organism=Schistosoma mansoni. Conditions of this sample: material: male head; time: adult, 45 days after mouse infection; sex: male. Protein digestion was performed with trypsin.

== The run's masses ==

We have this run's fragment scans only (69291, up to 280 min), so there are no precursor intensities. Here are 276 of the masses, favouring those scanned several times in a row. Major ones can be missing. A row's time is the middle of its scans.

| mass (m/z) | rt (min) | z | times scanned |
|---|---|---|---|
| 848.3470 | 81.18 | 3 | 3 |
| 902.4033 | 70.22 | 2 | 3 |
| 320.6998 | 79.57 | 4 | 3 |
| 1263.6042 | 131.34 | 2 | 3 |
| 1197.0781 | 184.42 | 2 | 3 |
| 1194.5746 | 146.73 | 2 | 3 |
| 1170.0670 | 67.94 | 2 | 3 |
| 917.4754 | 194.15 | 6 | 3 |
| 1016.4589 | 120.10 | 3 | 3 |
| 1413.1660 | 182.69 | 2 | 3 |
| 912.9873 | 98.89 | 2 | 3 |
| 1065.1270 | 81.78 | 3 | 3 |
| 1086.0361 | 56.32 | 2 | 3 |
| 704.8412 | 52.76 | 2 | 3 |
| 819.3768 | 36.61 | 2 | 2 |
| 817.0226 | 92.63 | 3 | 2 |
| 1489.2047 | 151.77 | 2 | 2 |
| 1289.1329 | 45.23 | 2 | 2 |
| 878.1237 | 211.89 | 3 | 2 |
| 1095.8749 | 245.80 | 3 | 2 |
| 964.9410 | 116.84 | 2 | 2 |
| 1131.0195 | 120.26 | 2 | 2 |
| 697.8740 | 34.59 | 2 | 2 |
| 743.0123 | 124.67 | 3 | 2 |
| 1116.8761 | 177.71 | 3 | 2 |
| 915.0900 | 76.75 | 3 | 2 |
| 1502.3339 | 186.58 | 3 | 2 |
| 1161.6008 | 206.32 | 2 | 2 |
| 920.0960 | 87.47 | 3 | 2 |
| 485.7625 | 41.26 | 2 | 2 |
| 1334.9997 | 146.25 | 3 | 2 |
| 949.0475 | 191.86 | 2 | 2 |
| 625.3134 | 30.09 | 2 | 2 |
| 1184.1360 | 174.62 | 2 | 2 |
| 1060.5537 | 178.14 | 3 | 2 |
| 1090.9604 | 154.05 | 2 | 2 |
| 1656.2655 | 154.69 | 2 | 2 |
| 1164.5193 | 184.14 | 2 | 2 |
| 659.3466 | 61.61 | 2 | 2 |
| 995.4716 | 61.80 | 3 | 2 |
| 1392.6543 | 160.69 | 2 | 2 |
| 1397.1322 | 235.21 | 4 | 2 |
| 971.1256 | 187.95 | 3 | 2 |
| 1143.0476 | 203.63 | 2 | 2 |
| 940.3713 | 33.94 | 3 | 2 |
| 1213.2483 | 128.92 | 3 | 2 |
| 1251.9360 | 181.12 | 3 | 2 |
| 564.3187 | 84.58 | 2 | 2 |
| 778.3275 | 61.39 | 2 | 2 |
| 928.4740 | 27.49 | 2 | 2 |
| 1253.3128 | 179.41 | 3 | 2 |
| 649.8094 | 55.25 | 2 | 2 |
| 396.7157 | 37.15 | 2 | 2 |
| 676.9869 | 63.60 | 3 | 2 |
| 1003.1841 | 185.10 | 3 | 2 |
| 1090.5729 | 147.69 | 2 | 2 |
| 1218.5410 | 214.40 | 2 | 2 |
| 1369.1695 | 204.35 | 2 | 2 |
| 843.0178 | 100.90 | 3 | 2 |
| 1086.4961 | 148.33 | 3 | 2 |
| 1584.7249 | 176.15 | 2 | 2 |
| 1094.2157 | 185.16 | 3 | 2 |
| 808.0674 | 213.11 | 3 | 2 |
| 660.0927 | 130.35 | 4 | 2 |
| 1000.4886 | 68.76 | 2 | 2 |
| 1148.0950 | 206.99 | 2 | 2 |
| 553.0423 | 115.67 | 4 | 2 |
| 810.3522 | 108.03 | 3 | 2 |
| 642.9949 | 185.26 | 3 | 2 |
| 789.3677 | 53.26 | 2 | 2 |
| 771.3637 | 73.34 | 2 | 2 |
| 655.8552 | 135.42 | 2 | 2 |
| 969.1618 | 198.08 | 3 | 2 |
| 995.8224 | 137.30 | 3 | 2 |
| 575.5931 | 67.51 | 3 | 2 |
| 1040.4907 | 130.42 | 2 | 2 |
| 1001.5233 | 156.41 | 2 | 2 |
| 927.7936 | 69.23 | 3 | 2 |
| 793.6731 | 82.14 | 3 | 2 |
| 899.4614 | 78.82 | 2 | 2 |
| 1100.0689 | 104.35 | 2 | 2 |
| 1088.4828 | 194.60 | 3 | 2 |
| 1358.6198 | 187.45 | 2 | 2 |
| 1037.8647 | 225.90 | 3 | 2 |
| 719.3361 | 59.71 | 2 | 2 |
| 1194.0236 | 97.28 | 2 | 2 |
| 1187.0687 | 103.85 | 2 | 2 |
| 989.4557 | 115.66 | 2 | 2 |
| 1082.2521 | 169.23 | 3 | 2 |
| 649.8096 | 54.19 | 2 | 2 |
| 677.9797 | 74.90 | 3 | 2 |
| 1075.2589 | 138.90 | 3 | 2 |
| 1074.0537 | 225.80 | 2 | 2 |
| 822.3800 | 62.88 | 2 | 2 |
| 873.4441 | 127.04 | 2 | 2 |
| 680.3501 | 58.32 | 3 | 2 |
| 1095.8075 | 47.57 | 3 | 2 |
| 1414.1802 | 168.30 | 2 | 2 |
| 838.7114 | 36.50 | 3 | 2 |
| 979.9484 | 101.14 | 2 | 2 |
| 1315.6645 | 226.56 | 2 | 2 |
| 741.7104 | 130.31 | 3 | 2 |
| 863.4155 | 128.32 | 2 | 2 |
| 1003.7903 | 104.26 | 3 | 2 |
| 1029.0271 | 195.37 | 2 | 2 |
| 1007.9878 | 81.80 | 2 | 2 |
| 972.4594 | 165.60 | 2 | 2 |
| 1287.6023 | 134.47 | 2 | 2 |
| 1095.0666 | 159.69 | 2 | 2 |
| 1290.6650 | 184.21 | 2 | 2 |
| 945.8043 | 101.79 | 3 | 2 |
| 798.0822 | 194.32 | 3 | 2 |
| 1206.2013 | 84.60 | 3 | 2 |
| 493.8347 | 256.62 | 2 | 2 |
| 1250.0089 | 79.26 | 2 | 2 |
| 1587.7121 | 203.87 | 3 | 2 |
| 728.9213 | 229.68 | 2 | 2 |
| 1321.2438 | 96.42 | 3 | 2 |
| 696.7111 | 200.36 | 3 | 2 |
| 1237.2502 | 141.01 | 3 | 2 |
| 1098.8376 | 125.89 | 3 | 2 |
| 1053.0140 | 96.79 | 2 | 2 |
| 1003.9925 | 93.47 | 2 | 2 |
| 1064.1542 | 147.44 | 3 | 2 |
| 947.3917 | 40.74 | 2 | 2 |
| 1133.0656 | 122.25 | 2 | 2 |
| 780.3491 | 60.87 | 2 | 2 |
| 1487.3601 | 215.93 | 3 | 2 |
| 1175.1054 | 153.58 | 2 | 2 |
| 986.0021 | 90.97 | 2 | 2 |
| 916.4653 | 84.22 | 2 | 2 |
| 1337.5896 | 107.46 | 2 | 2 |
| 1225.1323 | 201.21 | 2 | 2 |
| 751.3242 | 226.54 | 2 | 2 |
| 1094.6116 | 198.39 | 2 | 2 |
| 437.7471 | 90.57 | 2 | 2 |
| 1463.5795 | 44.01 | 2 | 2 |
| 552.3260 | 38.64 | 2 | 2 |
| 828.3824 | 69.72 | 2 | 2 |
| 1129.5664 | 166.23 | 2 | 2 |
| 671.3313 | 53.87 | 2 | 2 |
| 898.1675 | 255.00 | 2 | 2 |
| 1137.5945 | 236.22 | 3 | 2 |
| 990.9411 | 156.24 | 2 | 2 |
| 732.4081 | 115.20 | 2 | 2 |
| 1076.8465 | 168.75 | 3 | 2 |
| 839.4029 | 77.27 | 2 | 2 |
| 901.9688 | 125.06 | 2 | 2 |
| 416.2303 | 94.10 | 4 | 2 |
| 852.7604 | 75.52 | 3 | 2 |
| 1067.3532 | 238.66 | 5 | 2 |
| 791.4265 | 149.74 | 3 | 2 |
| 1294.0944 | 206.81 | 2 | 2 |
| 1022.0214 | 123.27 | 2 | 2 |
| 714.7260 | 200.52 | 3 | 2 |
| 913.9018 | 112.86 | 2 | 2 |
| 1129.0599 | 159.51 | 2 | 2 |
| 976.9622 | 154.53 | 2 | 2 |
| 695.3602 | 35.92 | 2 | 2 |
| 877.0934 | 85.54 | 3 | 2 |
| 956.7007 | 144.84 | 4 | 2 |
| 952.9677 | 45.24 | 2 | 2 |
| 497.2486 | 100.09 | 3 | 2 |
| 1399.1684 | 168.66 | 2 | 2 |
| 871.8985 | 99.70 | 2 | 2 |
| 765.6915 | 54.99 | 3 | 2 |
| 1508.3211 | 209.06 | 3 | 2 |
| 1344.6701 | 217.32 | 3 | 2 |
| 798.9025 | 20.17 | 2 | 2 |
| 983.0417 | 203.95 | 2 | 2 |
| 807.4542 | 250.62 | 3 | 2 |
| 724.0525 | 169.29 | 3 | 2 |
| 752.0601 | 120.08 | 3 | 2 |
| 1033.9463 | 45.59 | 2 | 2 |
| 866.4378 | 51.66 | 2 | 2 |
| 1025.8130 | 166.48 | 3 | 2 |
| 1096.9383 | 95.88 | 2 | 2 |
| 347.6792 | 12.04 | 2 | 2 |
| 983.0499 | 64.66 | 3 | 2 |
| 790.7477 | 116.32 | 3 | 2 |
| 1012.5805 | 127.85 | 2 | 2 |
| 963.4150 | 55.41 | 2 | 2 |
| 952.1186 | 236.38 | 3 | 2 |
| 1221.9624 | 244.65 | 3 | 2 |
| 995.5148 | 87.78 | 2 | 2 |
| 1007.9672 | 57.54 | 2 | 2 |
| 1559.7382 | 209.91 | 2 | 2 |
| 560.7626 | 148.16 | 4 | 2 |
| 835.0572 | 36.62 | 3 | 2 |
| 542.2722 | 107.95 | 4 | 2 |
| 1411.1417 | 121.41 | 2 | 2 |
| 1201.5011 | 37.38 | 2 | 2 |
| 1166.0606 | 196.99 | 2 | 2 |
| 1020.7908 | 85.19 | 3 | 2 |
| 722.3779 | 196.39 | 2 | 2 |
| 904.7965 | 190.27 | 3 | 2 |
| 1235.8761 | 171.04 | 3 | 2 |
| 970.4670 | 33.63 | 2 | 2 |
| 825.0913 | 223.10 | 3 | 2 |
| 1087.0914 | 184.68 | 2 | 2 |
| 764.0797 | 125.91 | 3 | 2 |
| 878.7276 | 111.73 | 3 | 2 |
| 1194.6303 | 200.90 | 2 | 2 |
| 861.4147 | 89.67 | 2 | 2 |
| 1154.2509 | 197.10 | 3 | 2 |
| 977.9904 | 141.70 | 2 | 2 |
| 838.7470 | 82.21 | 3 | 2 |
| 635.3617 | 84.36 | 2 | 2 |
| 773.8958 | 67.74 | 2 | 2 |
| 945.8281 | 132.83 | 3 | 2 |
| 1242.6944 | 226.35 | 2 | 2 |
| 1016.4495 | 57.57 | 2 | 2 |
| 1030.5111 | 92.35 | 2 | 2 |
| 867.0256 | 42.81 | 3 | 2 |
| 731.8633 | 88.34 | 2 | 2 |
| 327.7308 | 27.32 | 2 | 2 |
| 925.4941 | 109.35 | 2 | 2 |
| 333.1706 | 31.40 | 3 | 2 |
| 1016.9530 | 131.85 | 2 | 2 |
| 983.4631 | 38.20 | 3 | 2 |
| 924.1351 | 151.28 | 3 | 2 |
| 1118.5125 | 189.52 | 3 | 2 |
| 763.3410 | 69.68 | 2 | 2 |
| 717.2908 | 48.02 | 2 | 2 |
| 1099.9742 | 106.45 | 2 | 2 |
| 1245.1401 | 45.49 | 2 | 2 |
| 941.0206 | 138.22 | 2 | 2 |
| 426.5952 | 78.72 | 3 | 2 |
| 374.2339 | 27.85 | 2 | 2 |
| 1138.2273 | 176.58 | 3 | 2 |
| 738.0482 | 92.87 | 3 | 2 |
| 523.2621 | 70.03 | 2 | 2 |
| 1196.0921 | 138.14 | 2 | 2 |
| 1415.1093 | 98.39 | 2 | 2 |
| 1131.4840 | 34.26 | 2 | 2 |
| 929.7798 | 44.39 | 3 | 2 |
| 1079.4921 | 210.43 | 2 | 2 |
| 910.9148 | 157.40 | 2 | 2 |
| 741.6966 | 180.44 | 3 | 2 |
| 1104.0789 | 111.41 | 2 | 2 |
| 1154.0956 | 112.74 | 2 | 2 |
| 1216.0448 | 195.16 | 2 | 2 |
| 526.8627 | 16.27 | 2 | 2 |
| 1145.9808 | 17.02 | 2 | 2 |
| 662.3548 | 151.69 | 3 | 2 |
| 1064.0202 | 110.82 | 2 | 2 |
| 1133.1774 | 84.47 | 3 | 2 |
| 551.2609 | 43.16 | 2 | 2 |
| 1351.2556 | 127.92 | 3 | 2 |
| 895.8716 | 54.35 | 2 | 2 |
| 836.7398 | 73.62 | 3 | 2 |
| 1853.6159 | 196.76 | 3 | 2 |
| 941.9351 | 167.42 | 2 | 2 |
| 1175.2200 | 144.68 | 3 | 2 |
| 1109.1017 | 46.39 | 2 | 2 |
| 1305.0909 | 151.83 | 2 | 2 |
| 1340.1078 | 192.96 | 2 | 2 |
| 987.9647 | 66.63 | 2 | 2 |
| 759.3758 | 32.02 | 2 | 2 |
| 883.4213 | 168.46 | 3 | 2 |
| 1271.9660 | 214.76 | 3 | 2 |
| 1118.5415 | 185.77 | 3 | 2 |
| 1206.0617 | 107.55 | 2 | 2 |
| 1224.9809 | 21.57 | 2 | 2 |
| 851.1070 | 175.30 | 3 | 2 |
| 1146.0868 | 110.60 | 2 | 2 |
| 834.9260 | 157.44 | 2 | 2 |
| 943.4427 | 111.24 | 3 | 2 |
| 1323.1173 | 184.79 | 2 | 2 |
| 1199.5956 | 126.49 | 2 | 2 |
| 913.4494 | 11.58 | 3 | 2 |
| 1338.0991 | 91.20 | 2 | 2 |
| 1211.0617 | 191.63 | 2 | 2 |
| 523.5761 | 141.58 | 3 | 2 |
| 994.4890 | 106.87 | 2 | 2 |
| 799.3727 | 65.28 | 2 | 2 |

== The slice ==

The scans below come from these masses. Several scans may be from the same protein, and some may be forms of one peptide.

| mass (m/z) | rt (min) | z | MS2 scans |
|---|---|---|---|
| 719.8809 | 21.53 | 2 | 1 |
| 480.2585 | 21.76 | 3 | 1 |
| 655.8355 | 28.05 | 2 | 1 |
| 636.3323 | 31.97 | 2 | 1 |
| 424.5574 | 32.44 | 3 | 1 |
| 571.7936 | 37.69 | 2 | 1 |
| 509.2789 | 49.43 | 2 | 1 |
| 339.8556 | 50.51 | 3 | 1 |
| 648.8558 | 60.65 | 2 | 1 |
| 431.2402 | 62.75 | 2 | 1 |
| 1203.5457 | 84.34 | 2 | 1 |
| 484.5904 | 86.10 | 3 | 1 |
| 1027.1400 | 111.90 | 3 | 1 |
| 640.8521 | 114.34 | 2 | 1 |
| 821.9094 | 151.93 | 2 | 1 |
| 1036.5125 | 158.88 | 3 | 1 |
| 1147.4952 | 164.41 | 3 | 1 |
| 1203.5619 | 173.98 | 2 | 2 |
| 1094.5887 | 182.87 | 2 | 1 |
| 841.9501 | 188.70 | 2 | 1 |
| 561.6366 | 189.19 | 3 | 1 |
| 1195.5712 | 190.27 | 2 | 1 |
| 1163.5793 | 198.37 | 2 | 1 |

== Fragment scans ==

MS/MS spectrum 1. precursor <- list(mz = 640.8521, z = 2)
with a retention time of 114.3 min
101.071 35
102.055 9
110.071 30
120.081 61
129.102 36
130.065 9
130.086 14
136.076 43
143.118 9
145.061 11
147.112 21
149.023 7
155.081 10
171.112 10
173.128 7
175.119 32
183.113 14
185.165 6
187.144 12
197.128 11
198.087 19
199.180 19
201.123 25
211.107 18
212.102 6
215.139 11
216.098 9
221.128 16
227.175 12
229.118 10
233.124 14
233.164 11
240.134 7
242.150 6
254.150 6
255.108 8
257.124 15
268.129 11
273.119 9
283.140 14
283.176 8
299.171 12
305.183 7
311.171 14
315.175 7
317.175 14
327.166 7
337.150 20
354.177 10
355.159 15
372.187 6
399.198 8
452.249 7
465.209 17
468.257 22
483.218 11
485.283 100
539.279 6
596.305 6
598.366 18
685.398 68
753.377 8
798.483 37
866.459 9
Plausible peptides: {"[-17.0265]-QVGSQLSIPGGVR": "near certain, 99%"}
From: dihydropyrimidinase (G4VES1)
Marked peaks: 101.071 [immonium Q]; 175.119 [y1+]; 183.113 [a2+]; 211.107 [b2+]; 212.102 [int PGG]; 240.134 [a3+]; 255.108 [int GSQ-H2O]; 268.129 [b3+]; 273.119 [int GSQ]; 311.171 [int PGGV]; 327.166 [a4+]; 337.150 [b4-H2O+]; 355.159 [b4+]; 372.187 [int VGSQ]; 465.209 [b5-H2O+]; 468.257 [y5-NH3+]; 483.218 [b5+]; 485.283 [y5+]; 596.305 [b6+]; 598.366 [y6+]; 685.398 [y7+]; 798.483 [y8+]

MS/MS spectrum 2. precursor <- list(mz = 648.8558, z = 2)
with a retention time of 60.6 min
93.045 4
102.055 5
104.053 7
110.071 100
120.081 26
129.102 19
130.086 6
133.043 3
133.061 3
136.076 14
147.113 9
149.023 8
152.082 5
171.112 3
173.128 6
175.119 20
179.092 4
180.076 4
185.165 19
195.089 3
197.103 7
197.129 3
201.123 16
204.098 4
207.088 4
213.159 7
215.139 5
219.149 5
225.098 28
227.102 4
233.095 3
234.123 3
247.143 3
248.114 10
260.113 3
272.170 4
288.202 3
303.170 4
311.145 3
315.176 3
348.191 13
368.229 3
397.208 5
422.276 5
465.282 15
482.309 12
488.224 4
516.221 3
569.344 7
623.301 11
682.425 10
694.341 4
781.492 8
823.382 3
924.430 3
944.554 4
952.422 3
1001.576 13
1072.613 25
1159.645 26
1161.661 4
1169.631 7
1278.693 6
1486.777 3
Plausible peptides: {"HSAGYVLSPPLR": "near certain, 99%"}
From: dihydropyrimidinase (G4VES1)
Marked peaks: 110.071 [immonium H]; 136.076 [immonium Y]; 173.128 [int LS-CO]; 175.119 [y1+]; 185.165 [int VL-CO]; 197.103 [a2+]; 201.123 [int LS]; 207.088 [b2-H2O+]; 213.159 [int VL]; 225.098 [b2+]; 288.202 [y2+]; 368.229 [y3-NH3+]; 465.282 [y4-NH3+]; 482.309 [y4+]; 488.224 [a5+]; 516.221 [b5+]; 569.344 [y5+]; 682.425 [y6+]; 781.492 [y7+]; 944.554 [y8+]; 1001.576 [y9+]; 1072.613 [y10+]; 1159.645 [y11+]

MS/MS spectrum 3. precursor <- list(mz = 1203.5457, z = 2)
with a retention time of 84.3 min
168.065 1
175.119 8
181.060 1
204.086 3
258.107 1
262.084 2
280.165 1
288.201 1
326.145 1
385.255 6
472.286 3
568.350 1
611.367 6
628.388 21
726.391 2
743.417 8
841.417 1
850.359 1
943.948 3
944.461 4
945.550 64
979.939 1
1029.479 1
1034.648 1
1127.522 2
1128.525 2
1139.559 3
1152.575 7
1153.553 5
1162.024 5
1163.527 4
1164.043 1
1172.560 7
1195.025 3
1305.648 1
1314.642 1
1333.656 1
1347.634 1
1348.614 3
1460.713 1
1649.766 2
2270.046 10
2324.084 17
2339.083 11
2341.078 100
Plausible peptides: {"NM[+15.9949]QESSFSLSGAQYDDSRPIR selected as M+2": "likely, 70%", "NM[+15.9949]QESSFSLSGAQ[+0.9840]YDDSRPIR selected as M+1": "long shot, 20%"}
From: dihydropyrimidinase (G4VES1)
Marked peaks for the leading candidate: 175.119 [y1+]; 262.084 [b2+]; 288.201 [y2+]; 326.145 [b3-CH4SO+]; 385.255 [y3+]; 611.367 [y5-NH3+]; 628.388 [y5+]; 726.391 [y6-NH3+]; 743.417 [y6+]; 841.417 [y7-NH3+]; 1347.634 [y12-NH3+]; 1460.713 [y13-NH3+]

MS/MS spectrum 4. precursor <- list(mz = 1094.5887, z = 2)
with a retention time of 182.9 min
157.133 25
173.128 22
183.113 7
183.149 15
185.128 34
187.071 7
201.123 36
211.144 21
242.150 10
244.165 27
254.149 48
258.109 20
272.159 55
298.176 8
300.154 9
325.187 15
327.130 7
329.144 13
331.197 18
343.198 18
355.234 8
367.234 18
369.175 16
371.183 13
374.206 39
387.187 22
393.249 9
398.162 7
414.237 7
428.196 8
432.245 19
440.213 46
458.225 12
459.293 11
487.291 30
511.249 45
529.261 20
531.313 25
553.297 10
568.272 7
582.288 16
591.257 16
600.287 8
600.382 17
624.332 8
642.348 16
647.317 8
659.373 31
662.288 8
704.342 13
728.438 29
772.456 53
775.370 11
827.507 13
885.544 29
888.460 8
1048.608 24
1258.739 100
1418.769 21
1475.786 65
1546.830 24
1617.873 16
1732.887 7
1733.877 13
Plausible peptides: {"AISLADAAGC[+57.0215]PLYILQVTSPK": "near certain, 99%"}
From: dihydropyrimidinase (G4VES1)
Marked peaks: 157.133 [a2+]; 173.128 [int IS-CO]; 183.113 [int IS-H2O]; 183.149 [int PL-CO]; 185.128 [b2+]; 187.071 [int AD]; 201.123 [int IS]; 211.144 [int PL]; 242.150 [int LQ]; 244.165 [y2+]; 254.149 [b3-H2O+]; 258.109 [int ADA]; 272.159 [b3+]; 300.154 [int LAD]; 329.144 [int ADAA]; 331.197 [y3+]; 355.234 [int ILQ]; 367.234 [b4-H2O+]; 374.206 [int PLY]; 387.187 [int SLAD]; 414.237 [y4-H2O+]; 428.196 [int GC[+57.0215]PL]; 432.245 [y4+]; 487.291 [int PLYI]; 531.313 [y5+]; 553.297 [b6-H2O+]; 624.332 [b7-H2O+]; 642.348 [b7+]; 659.373 [y6+]; 728.438 [int PLYILQ]; 772.456 [y7+]; 885.544 [y8+]; 1048.608 [y9+]; 1258.739 [y11+]; 1418.769 [y12+]; 1475.786 [y13+]; 1546.830 [y14+]; 1617.873 [y15+]; 1732.887 [y16+]; 1733.877 [y16+ 13C]

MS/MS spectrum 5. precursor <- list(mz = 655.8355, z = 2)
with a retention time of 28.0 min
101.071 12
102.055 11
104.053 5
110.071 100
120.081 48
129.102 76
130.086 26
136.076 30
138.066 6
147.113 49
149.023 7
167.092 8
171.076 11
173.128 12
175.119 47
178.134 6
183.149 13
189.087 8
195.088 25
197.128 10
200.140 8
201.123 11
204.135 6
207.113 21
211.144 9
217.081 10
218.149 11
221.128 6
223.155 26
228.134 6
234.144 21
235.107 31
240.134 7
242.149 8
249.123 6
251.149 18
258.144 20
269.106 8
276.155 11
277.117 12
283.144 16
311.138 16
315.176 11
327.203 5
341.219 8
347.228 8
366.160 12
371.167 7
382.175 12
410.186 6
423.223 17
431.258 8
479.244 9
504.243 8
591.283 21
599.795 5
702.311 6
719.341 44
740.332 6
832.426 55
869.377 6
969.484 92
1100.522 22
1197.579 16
Plausible peptides: {"LPMHLQSSQNR": "near certain, 99%"}
From: dihydropyrimidinase (G4VES1)
Marked peaks: 101.071 [immonium Q]; 104.053 [immonium M]; 110.071 [immonium H]; 175.119 [y1+]; 183.149 [a2+]; 211.144 [b2+]; 366.160 [int PMH]; 479.244 [b4+]; 591.283 [y5+]; 702.311 [y6-NH3+]; 719.341 [y6+]; 832.426 [y7+]; 969.484 [y8+]; 1100.522 [y9+]; 1197.579 [y10+]

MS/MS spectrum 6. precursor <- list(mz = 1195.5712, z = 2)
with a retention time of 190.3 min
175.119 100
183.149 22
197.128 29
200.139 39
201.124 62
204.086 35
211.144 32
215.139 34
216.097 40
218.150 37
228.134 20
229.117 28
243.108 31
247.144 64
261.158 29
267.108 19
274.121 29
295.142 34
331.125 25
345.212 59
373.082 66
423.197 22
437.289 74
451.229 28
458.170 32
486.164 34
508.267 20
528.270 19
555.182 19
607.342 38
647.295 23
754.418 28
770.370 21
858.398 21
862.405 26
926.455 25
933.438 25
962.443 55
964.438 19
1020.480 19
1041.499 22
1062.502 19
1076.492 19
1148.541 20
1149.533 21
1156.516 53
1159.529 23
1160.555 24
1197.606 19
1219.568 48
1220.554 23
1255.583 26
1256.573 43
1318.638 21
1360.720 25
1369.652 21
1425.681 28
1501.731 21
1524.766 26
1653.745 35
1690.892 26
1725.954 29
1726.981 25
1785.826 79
Plausible peptides: {"VFLSNTNDMLVDDGDFFEIAK": "very likely, 90%"}
From: dihydropyrimidinase (G4VES1)
Marked peaks: 200.139 [y2-H2O+]; 201.124 [y2-NH3+]; 218.150 [y2+]; 247.144 [b2+]; 607.342 [y5+]; 754.418 [y6+]; 926.455 [y8+]; 1041.499 [y9+]; 1156.516 [y10+]; 1255.583 [y11+]

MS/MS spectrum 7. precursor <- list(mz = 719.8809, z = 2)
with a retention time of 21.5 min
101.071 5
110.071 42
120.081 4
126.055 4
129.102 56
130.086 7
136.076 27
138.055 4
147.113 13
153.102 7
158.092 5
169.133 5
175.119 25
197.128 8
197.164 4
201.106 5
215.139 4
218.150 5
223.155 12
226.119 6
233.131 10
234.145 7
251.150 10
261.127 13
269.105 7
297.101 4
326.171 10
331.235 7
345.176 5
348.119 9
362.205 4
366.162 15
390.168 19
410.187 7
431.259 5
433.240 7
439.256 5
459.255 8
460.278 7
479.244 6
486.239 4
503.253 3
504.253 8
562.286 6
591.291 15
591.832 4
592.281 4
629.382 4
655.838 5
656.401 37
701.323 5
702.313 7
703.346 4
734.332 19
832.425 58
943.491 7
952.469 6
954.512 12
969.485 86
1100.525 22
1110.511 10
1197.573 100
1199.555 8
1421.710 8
Against scan 5, the neutral mass is about 128.09 Da heavier. Recurring here: that scan's y1+, y5+, y7+, y8+, y9+ and y10+.
Plausible peptides: {"KLPMHLQSSQNR": "near certain, 99%"}
From: dihydropyrimidinase (G4VES1)
Marked peaks: 101.071 [immonium Q]; 110.071 [immonium H]; 158.092 [y1-NH3+]; 175.119 [y1+]; 223.155 [int HL-CO]; 251.150 [int HL]; 269.105 [int MH]; 366.162 [int PMH]; 459.255 [b8-H2O++]; 479.244 [int LPMH]; 486.239 [y4-H2O+]; 504.253 [y4+]; 591.291 [y5+]; 655.838 [y11++]; 701.323 [y6-H2O+]; 702.313 [y6-NH3+]; 832.425 [y7+]; 952.469 [y8-NH3+]; 969.485 [y8+]; 1100.525 [y9+]; 1197.573 [y10+]

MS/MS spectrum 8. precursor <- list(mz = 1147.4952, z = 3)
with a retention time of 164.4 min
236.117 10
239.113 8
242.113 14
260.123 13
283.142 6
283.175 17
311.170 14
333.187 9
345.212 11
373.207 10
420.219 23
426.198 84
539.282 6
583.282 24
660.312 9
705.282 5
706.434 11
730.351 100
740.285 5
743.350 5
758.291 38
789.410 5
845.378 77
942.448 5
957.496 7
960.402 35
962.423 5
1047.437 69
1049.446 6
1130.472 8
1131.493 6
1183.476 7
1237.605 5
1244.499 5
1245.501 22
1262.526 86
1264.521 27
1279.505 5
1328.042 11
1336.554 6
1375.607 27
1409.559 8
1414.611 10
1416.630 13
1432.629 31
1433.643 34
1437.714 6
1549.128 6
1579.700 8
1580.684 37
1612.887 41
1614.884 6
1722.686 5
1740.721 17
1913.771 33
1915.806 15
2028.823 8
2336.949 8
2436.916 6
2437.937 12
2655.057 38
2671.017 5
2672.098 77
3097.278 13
Plausible peptides: {"MVIPGGVDPHTC[+57.0215]FDSSC[+57.0215]FGLNTSDDFYSGTR selected as M+1": "toss-up, 55%"}
From: dihydropyrimidinase (G4VES1), if the peptide is right
Marked peaks: 239.113 [int HT]; 283.142 [y5-H2O++]; 311.170 [int PGGV]; 333.187 [y3+]; 420.219 [y4+]; 426.198 [int PGGVD]; 583.282 [y5+]; 730.351 [y6+]; 758.291 [int PHTC[+57.0215]FD]; 845.378 [y7+]; 960.402 [y8+]; 1047.437 [y9+]; 1130.472 [y10-H2O+]; 1245.501 [y11-NH3+]; 1262.526 [y11+]; 1375.607 [y12+]; 1414.611 [y13-H2O+]; 1432.629 [y13+]; 1433.643 [y13+ 13C]; 1579.700 [y14+]; 2028.823 [y18+]

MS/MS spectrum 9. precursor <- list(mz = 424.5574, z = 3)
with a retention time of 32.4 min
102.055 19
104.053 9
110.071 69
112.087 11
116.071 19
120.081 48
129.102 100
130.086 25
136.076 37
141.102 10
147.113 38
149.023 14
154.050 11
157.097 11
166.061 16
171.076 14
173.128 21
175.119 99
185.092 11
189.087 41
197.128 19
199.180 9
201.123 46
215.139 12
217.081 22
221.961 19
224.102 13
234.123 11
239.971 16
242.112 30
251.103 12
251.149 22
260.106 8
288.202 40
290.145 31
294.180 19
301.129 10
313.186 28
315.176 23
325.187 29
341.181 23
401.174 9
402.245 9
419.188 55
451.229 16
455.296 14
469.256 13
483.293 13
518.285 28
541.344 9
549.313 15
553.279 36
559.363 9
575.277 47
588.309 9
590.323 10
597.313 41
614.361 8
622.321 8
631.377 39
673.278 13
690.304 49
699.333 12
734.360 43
Plausible peptides: {"KIPSGVN[+0.9840]GVEDR": "near certain, 99%"}
From: dihydropyrimidinase (G4VES1)
Marked peaks: 102.055 [immonium E]; 112.087 [immonium R-NH3]; 175.119 [y1+]; 224.102 [int PSG-H2O]; 242.112 [int PSG]; 290.145 [y2+]; 341.181 [int PSGV]; 401.174 [y3-H2O+]; 419.188 [y3+]; 455.296 [a5+]; 483.293 [b5+]; 575.277 [y5+]; 673.278 [y6-NH3+]; 690.304 [y6+]

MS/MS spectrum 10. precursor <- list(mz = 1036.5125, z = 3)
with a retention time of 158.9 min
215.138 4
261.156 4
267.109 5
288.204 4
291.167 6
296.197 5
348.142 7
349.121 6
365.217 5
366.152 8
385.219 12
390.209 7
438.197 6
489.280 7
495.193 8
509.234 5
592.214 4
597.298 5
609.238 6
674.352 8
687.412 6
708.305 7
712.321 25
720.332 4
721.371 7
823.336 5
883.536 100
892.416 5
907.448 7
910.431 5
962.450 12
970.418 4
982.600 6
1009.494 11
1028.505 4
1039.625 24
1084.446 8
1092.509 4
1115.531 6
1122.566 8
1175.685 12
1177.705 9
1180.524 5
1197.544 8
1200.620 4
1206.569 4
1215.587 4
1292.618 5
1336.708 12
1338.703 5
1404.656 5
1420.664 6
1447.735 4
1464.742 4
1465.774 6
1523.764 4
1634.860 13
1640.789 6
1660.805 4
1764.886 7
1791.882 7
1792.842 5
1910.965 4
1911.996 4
Plausible peptides: {"NNHENVDFNIFEGLQC[+57.0215]HGVPVVVVSAGR": "near certain, 99%"}
From: dihydropyrimidinase (G4VES1)
Marked peaks: 267.109 [int HE]; 296.197 [int VPV]; 348.142 [b3-H2O+]; 349.121 [b3-NH3+]; 366.152 [b3+]; 390.209 [y4+]; 489.280 [y5+]; 495.193 [b4+]; 592.214 [b5-NH3+]; 609.238 [b5+]; 687.412 [y7+]; 708.305 [b6+]; 823.336 [b7+]; 883.536 [y9+]; 970.418 [b8+]; 982.600 [y10+]; 1039.625 [y11+]; 1084.446 [b9+]; 1180.524 [b10-NH3+]; 1197.544 [b10+]; 1200.620 [y22++]; 1336.708 [y13+]; 1447.735 [y14-NH3+]; 1634.860 [y16+]; 1910.965 [y18+]

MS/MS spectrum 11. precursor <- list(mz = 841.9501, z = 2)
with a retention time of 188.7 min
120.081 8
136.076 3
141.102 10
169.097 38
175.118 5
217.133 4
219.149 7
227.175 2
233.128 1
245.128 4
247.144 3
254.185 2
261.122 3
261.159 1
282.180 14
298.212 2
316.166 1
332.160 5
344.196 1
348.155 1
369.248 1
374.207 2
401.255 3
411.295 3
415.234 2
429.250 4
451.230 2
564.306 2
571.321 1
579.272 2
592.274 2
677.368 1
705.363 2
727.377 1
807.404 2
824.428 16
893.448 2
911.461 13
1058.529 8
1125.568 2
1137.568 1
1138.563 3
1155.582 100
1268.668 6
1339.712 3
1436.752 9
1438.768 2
Plausible peptides: {"FVPALPFSPYIFER": "near certain, 99%"}
From: dihydropyrimidinase (G4VES1)
Marked peaks: 120.081 [immonium F]; 136.076 [immonium Y]; 141.102 [int PA-CO]; 169.097 [int PA]; 175.118 [y1+]; 217.133 [int PF-CO]; 219.149 [a2+]; 233.128 [int PY-CO]; 245.128 [int PF]; 247.144 [b2+]; 261.122 [int PY]; 261.159 [int IF]; 282.180 [int PAL]; 332.160 [int PFS]; 344.196 [b3+]; 348.155 [int SPY]; 374.207 [int PYI]; 415.234 [b4+]; 429.250 [int ALPF]; 451.230 [y3+]; 592.274 [int PFSPY]; 705.363 [int PFSPYI]; 727.377 [y5+]; 807.404 [y6-NH3+]; 824.428 [y6+]; 893.448 [y7-H2O+]; 911.461 [y7+]; 1058.529 [y8+]; 1137.568 [y9-H2O+]; 1138.563 [y9-NH3+]; 1155.582 [y9+]; 1268.668 [y10+]; 1339.712 [y11+]; 1436.752 [y12+]

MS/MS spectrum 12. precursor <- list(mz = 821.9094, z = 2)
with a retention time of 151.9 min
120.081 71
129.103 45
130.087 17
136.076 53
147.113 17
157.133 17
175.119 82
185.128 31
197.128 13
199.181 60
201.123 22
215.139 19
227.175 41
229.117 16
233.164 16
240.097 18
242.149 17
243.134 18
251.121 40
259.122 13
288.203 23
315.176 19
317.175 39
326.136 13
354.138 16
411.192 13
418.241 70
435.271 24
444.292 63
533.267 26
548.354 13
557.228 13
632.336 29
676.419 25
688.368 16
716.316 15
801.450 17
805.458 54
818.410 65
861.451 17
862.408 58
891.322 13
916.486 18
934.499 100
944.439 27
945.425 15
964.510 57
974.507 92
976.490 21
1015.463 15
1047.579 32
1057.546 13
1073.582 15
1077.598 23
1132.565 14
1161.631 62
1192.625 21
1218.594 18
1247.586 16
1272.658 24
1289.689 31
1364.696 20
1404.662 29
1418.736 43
Plausible peptides: {"MFTADIYIEDGVIR": "near certain, 99%"}
From: dihydropyrimidinase (G4VES1)
Marked peaks: 120.081 [immonium F]; 136.076 [immonium Y]; 175.119 [y1+]; 251.121 [a2+]; 288.203 [y2+]; 444.292 [y4+]; 632.336 [y11++]; 688.368 [y6+]; 801.450 [y7+]; 964.510 [y8+]; 1077.598 [y9+]; 1192.625 [y10+]; 1364.696 [y12+]

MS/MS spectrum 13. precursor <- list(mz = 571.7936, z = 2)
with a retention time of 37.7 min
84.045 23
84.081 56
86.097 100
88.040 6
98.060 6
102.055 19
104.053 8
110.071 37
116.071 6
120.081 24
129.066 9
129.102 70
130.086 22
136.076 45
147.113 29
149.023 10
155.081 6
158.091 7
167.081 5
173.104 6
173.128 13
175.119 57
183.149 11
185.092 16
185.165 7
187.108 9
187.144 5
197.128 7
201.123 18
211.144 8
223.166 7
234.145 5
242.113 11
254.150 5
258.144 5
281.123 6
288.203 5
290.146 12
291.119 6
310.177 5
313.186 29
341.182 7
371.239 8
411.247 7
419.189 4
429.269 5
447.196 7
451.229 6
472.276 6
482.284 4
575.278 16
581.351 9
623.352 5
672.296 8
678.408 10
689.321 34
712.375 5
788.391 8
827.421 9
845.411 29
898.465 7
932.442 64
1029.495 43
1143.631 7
Compared with scan 9, the neutral mass is about 129.08 Da lighter. Shared peaks include scan 9's y1+, y2+, y3+ and y5+.
Plausible peptides: {"IPSGVNGVEDR": "near certain, 99%"}
From: dihydropyrimidinase (G4VES1)
Marked peaks: 84.045 [immonium E-H2O]; 86.097 [immonium L/I]; 88.040 [immonium D]; 102.055 [immonium E]; 158.091 [y1-NH3+]; 175.119 [y1+]; 183.149 [a2+]; 211.144 [b2+]; 242.113 [int PSG]; 290.146 [y2+]; 341.182 [int PSGV]; 419.189 [y3+]; 575.278 [y5+]; 672.296 [y6-NH3+]; 689.321 [y6+]; 788.391 [y7+]; 845.411 [y8+]; 932.442 [y9+]; 1029.495 [y10+]

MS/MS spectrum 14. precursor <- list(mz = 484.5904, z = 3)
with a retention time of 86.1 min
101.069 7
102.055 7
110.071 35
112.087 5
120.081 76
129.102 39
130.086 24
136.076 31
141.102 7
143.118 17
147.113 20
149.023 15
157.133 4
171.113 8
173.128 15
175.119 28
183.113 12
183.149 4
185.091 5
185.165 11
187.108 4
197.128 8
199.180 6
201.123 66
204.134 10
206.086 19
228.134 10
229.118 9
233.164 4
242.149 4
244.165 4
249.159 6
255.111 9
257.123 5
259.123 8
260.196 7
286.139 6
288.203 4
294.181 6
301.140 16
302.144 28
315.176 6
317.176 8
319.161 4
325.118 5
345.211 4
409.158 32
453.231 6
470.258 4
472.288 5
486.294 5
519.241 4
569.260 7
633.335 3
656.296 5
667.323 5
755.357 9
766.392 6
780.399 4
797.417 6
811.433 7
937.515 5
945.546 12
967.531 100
Plausible peptides: {"DLGAVLQVHAEN[+0.9840]GK": "very likely, 90%"}
From: dihydropyrimidinase (G4VES1)
Marked peaks: 101.069 [immonium Q]; 102.055 [immonium E]; 110.071 [immonium H]; 129.102 [y1-H2O+]; 130.086 [y1-NH3+]; 147.113 [y1+]; 187.108 [y2-NH3+]; 201.123 [a2+]; 204.134 [y2+]; 228.134 [int GAV]; 229.118 [b2+]; 242.149 [int LGA]; 286.139 [b3+]; 319.161 [y3+]; 519.241 [y5+]; 656.296 [y6+]

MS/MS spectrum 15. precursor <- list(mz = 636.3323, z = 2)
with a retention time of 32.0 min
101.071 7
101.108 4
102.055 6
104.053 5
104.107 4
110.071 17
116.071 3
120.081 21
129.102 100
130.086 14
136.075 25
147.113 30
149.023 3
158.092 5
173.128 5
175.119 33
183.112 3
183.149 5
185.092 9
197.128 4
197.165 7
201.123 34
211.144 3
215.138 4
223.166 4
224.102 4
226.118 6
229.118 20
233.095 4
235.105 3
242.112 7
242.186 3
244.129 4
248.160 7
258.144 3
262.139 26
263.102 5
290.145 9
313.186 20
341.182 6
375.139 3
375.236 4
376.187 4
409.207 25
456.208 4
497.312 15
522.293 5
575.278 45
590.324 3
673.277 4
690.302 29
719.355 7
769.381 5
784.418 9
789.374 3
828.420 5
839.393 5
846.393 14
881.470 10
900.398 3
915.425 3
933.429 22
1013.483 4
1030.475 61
Same neutral mass as scan 9, at another charge and at about the same time. The peaks in common include scan 9's y1+, y2+, y5+ and y6+.
Plausible peptides: {"KIPSGVN[+0.9840]GVEDR": "near certain, 99%"}
From: dihydropyrimidinase (G4VES1)
Marked peaks: 101.108 [a1+]; 102.055 [immonium E]; 158.092 [y1-NH3+]; 175.119 [y1+]; 224.102 [int PSG-H2O]; 226.118 [int SGV-H2O]; 242.112 [int PSG]; 242.186 [b2+]; 244.129 [int SGV]; 290.145 [y2+]; 341.182 [int PSGV]; 456.208 [int PSGVN[+0.9840]]; 575.278 [y5+]; 673.277 [y6-NH3+]; 690.302 [y6+]; 789.374 [y7+]; 846.393 [y8+]; 915.425 [y9-H2O+]; 933.429 [y9+]; 1030.475 [y10+]

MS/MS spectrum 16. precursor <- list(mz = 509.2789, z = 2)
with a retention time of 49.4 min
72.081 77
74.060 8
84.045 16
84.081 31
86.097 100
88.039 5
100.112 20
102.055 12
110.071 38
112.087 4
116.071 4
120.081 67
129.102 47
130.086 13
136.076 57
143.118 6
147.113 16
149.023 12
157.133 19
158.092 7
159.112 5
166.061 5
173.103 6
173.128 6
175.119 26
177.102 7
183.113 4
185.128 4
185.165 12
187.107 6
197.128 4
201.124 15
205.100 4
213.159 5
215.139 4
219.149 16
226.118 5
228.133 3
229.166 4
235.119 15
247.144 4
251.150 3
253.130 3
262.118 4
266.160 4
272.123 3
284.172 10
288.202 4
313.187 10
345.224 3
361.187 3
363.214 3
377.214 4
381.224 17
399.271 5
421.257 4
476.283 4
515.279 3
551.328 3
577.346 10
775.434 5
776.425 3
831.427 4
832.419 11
Plausible peptides: {"VFNLYPHK": "very likely, 95%"}
From: dihydropyrimidinase (G4VES1)
Marked peaks: 72.081 [immonium V]; 84.081 [immonium K-NH3]; 86.097 [immonium L/I]; 110.071 [immonium H]; 120.081 [immonium F]; 129.102 [y1-H2O+]; 130.086 [y1-NH3+]; 136.076 [immonium Y]; 147.113 [y1+]; 219.149 [a2+]; 228.133 [int NL]; 235.119 [int PH]; 247.144 [b2+]; 262.118 [int FN]; 266.160 [y2-H2O+]; 284.172 [y2+]; 361.187 [b3+]; 363.214 [y3-H2O+]; 381.224 [y3+]

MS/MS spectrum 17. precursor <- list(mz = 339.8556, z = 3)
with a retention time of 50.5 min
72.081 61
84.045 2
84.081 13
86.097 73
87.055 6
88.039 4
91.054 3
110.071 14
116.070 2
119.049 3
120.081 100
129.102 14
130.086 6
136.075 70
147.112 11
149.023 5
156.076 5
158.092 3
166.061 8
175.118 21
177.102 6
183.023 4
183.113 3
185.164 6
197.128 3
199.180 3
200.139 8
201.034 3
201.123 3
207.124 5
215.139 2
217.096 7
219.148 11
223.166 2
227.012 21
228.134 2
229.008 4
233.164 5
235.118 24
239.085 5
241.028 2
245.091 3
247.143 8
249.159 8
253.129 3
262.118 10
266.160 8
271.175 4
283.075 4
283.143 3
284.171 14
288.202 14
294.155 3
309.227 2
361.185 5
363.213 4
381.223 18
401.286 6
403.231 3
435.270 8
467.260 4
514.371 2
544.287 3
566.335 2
Same neutral mass as scan 16, in a different charge state. Shared peaks include that scan's b2+, b3+, y1+, y2+ and y3+.
Plausible peptides: {"VFNLYPHK": "near certain, 99%"}
From: dihydropyrimidinase (G4VES1)
Marked peaks: 72.081 [immonium V]; 84.081 [immonium K-NH3]; 86.097 [immonium L/I]; 87.055 [immonium N]; 110.071 [immonium H]; 120.081 [immonium F]; 129.102 [y1-H2O+]; 130.086 [y1-NH3+]; 136.075 [immonium Y]; 147.112 [y1+]; 200.139 [int NL-CO]; 207.124 [int PH-CO]; 219.148 [a2+]; 228.134 [int NL]; 235.118 [int PH]; 247.143 [b2+]; 262.118 [int FN]; 266.160 [y2-H2O+]; 284.171 [y2+]; 361.185 [b3+]; 363.213 [y3-H2O+]; 381.223 [y3+]; 544.287 [y4+]

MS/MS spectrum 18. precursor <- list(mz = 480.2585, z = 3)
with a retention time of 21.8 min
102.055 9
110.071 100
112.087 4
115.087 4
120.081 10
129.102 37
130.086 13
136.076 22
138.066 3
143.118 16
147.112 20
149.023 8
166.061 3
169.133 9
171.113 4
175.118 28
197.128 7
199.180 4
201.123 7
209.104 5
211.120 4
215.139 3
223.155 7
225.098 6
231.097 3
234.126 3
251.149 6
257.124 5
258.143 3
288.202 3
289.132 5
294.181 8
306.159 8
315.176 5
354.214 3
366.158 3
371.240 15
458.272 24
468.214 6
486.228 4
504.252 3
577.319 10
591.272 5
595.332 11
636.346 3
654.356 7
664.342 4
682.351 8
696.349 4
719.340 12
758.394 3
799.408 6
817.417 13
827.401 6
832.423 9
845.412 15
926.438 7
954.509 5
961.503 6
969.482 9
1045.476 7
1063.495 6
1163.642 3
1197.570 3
The same neutral mass as scan 7, in a different charge state and at about the same time. Shared peaks include scan 7's y1+, y4+, y7+, y8+ and y10+.
Plausible peptides: {"KLPMHLQSSQNR": "near certain, 99%"}
From: dihydropyrimidinase (G4VES1)
Marked peaks: 110.071 [immonium H]; 112.087 [immonium R-NH3]; 175.118 [y1+]; 366.158 [int PMH]; 504.252 [y4+]; 719.340 [y6+]; 832.423 [y7+]; 969.482 [y8+]; 1197.570 [y10+]

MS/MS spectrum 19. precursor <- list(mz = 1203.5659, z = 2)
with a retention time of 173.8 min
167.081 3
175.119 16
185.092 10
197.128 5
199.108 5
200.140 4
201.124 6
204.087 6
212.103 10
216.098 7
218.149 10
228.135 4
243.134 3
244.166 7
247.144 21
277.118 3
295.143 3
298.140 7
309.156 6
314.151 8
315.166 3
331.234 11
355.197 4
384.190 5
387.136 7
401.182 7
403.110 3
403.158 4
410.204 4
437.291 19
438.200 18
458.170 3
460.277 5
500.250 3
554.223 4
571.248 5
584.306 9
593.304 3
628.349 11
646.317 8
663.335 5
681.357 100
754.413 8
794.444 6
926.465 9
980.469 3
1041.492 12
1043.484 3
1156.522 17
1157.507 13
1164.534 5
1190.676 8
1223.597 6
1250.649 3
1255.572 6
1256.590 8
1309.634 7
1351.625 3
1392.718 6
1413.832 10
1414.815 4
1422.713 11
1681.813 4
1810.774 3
Against scan 6, this peptide measures about 15.99 Da heavier. Shared peaks include scan 6's b2+, y2+, y6+, y8+, y9+, y10+ and y11+.
Plausible peptides: {"VFLSNTNDM[+15.9949]LVDDGDFFEIAK": "very likely, 90%"}
From: dihydropyrimidinase (G4VES1)
Marked peaks: 200.140 [y2-H2O+]; 201.124 [y2-NH3+]; 218.149 [y2+]; 247.144 [b2+]; 331.234 [y3+]; 460.277 [y4+]; 754.413 [y6+]; 926.465 [y8+]; 1041.492 [y9+]; 1156.522 [y10+]; 1255.572 [y11+]; 1351.625 [y12-NH3+]

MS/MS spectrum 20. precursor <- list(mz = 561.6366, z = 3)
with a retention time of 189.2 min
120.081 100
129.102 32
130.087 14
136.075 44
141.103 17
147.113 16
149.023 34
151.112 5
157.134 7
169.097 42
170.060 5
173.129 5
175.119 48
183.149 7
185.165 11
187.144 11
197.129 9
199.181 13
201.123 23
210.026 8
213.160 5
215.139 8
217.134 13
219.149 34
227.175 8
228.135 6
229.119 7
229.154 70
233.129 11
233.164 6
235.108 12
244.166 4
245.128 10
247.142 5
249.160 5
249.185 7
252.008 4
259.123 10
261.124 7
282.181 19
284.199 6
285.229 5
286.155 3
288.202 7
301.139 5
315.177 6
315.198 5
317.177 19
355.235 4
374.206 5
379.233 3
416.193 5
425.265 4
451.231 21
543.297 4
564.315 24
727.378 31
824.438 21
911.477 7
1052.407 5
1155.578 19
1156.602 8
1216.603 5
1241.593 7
The same neutral mass as scan 11, in a different charge state and at about the same time. Shared peaks include scan 11's b2+, y1+, y3+, y5+, y6+, y7+ and y9+.
Plausible peptides: {"FVPALPFSPYIFER": "near certain, 99%"}
From: dihydropyrimidinase (G4VES1)
Marked peaks: 120.081 [immonium F]; 136.075 [immonium Y]; 175.119 [y1+]; 219.149 [a2+]; 247.142 [b2+]; 282.181 [int PAL]; 286.155 [y2-H2O+]; 374.206 [int PYI]; 379.233 [int PALP]; 451.231 [y3+]; 564.315 [y4+]; 727.378 [y5+]; 824.438 [y6+]; 911.477 [y7+]; 1155.578 [y9+]

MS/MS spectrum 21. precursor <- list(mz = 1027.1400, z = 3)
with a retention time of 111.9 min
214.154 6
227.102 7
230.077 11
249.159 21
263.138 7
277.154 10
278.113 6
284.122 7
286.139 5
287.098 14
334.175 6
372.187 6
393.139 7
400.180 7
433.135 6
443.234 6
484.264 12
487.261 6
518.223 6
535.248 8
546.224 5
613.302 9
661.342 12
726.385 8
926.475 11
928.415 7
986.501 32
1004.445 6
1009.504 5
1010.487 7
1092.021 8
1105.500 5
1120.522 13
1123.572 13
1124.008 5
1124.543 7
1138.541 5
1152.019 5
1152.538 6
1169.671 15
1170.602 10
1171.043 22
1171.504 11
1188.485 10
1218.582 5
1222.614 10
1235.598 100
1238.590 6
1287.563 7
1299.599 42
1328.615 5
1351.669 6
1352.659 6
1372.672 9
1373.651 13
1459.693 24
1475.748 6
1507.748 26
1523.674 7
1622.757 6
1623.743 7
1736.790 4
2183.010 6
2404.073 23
Plausible peptides: {"IYNDGITGPEGYLYSHPEM[+15.9949]AEIEATHR": "very likely, 90%"}
From: dihydropyrimidinase (G4VES1)
Marked peaks: 249.159 [a2+]; 277.154 [b2+]; 284.122 [int GPE]; 286.139 [int DGI]; 287.098 [int NDG]; 334.175 [int GYL]; 393.139 [int YND]; 400.180 [int NDGI]; 484.264 [y4+]; 546.224 [b5-NH3+]; 613.302 [y5+]; 726.385 [y6+]; 926.475 [y8+]; 1009.504 [y9-CH4SO+]; 1138.541 [y10-CH4SO+]; 1152.019 [y20++]; 1235.598 [y11-CH4SO+]; 1299.599 [y11+]; 1459.693 [y13-CH4SO+]; 1523.674 [y13+]; 1622.757 [y14-CH4SO+]; 2404.073 [y21+]

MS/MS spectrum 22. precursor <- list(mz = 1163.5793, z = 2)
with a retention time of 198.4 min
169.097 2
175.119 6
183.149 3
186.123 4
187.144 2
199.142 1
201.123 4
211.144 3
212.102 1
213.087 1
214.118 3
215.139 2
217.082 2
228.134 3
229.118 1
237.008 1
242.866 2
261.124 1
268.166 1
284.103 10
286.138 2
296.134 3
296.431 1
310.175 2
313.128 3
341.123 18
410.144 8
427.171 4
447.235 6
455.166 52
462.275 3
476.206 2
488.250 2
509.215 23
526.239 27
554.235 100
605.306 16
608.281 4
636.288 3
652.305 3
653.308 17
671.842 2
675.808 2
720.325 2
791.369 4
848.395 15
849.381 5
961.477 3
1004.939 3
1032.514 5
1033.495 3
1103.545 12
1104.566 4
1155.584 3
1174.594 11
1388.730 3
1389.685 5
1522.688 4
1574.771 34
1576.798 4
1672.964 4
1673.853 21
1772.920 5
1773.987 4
Plausible peptides: {"WN[-17.0265]GNVVVGETLAAALGADGTHYK": "toss-up, 45%", "WNGN[-17.0265]VVVGETLAAALGADGTHYK": "long shot, 25%"}
From: dihydropyrimidinase (G4VES1), if the peptide is right
Marked peaks for the leading candidate: 186.123 [int NV-CO]; 187.144 [int TL-CO]; 214.118 [int NV]; 215.139 [int TL]; 284.103 [b2+]; 286.138 [int VGE]; 296.134 [int GTH]; 310.175 [y2+]; 313.128 [a3+]; 341.123 [b3+]; 427.171 [a4+]; 447.235 [y3+]; 455.166 [b4+]; 526.239 [a5+]; 554.235 [b5+]; 605.306 [y5+]; 636.288 [b6-NH3+]; 653.308 [b6+]; 720.325 [y6+]; 791.369 [y7+]; 848.395 [y8+]; 961.477 [y9+]; 1032.514 [y10+]; 1103.545 [y11+]; 1174.594 [y12+]; 1388.730 [y14+]; 1574.771 [y16+]; 1673.853 [y17+]; 1772.920 [y18+]

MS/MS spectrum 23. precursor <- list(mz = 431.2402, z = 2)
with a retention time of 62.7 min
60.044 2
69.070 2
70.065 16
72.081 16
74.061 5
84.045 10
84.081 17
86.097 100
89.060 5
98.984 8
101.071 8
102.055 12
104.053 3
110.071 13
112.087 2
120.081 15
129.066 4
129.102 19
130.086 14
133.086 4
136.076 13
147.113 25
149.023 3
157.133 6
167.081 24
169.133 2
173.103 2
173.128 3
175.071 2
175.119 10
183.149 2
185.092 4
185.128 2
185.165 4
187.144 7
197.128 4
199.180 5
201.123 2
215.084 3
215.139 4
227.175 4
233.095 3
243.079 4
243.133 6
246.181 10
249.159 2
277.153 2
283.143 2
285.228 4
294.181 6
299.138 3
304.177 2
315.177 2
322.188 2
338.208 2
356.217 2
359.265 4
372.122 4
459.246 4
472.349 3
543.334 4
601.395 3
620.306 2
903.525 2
Plausible peptides: {"EMELLVK": "near certain, 99%"}
From: dihydropyrimidinase (G4VES1)
Marked peaks: 72.081 [immonium V]; 84.045 [immonium E-H2O]; 84.081 [immonium K-NH3]; 86.097 [immonium L/I]; 102.055 [a1+]; 104.053 [immonium M]; 129.102 [y1-H2O+]; 130.086 [y1-NH3+]; 147.113 [y1+]; 199.180 [int LL-CO]; 215.139 [int EL-CO]; 227.175 [int LL]; 233.095 [a2+]; 243.079 [b2-H2O+]; 243.133 [int EL]; 246.181 [y2+]; 338.208 [int ELL-H2O]; 356.217 [int ELL]; 359.265 [y3+]; 372.122 [b3-H2O+]; 472.349 [y4+]; 601.395 [y5+]

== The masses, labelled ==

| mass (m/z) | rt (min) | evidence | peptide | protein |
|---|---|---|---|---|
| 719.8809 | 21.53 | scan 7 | KLPMHLQSSQNR | dihydropyrimidinase (G4VES1) |
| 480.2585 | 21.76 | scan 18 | KLPMHLQSSQNR | dihydropyrimidinase (G4VES1) |
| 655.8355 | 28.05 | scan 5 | LPMHLQSSQNR | dihydropyrimidinase (G4VES1) |
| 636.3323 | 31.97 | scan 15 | KIPSGVN[+0.9840]GVEDR | dihydropyrimidinase (G4VES1) |
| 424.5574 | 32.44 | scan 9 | KIPSGVN[+0.9840]GVEDR | dihydropyrimidinase (G4VES1) |
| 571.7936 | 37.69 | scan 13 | IPSGVNGVEDR | dihydropyrimidinase (G4VES1) |
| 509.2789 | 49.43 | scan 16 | VFNLYPHK | dihydropyrimidinase (G4VES1) |
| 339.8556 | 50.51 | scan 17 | VFNLYPHK | dihydropyrimidinase (G4VES1) |
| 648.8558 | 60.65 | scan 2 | HSAGYVLSPPLR | dihydropyrimidinase (G4VES1) |
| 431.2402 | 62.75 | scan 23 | EMELLVK | dihydropyrimidinase (G4VES1) |
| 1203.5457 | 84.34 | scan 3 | NM[+15.9949]QESSFSLSGAQYDDSRPIR selected as M+2 (uncertain) | dihydropyrimidinase (G4VES1) |
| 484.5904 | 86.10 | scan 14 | DLGAVLQVHAEN[+0.9840]GK | dihydropyrimidinase (G4VES1) |
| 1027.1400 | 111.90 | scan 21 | IYNDGITGPEGYLYSHPEM[+15.9949]AEIEATHR | dihydropyrimidinase (G4VES1) |
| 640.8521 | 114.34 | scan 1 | [-17.0265]-QVGSQLSIPGGVR | dihydropyrimidinase (G4VES1) |
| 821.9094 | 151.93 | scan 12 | MFTADIYIEDGVIR | dihydropyrimidinase (G4VES1) |
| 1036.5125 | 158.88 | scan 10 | NNHENVDFNIFEGLQC[+57.0215]HGVPVVVVSAGR | dihydropyrimidinase (G4VES1) |
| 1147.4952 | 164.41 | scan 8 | MVIPGGVDPHTC[+57.0215]FDSSC[+57.0215]FGLNTSDDFYSGTR selected as M+1 (uncertain) | dihydropyrimidinase (G4VES1), if the peptide is right |
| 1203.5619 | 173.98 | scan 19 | VFLSNTNDM[+15.9949]LVDDGDFFEIAK | dihydropyrimidinase (G4VES1) |
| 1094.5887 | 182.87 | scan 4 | AISLADAAGC[+57.0215]PLYILQVTSPK | dihydropyrimidinase (G4VES1) |
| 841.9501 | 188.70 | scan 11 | FVPALPFSPYIFER | dihydropyrimidinase (G4VES1) |
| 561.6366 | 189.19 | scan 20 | FVPALPFSPYIFER | dihydropyrimidinase (G4VES1) |
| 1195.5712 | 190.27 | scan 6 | VFLSNTNDMLVDDGDFFEIAK | dihydropyrimidinase (G4VES1) |
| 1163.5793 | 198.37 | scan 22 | WN[-17.0265]GNVVVGETLAAALGADGTHYK (only a guess) | dihydropyrimidinase (G4VES1), if the peptide is right |

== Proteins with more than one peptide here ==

- Scans 1, 2, 3, 4, 5, 6, 7, 9, 10, 11, 12, 13, 14, 15, 16, 17, 18, 19, 20, 21 and 23: 16 peptides of dihydropyrimidinase (G4VES1). These scans cover residues 12-23, 37-63, 157-163, 172-192, 196-209, 218-265, 303-314, 356-367, 397-404, 430-457, 474-487 and 550-570 of its 587 residues. Scans 8 and 22 may belong here too.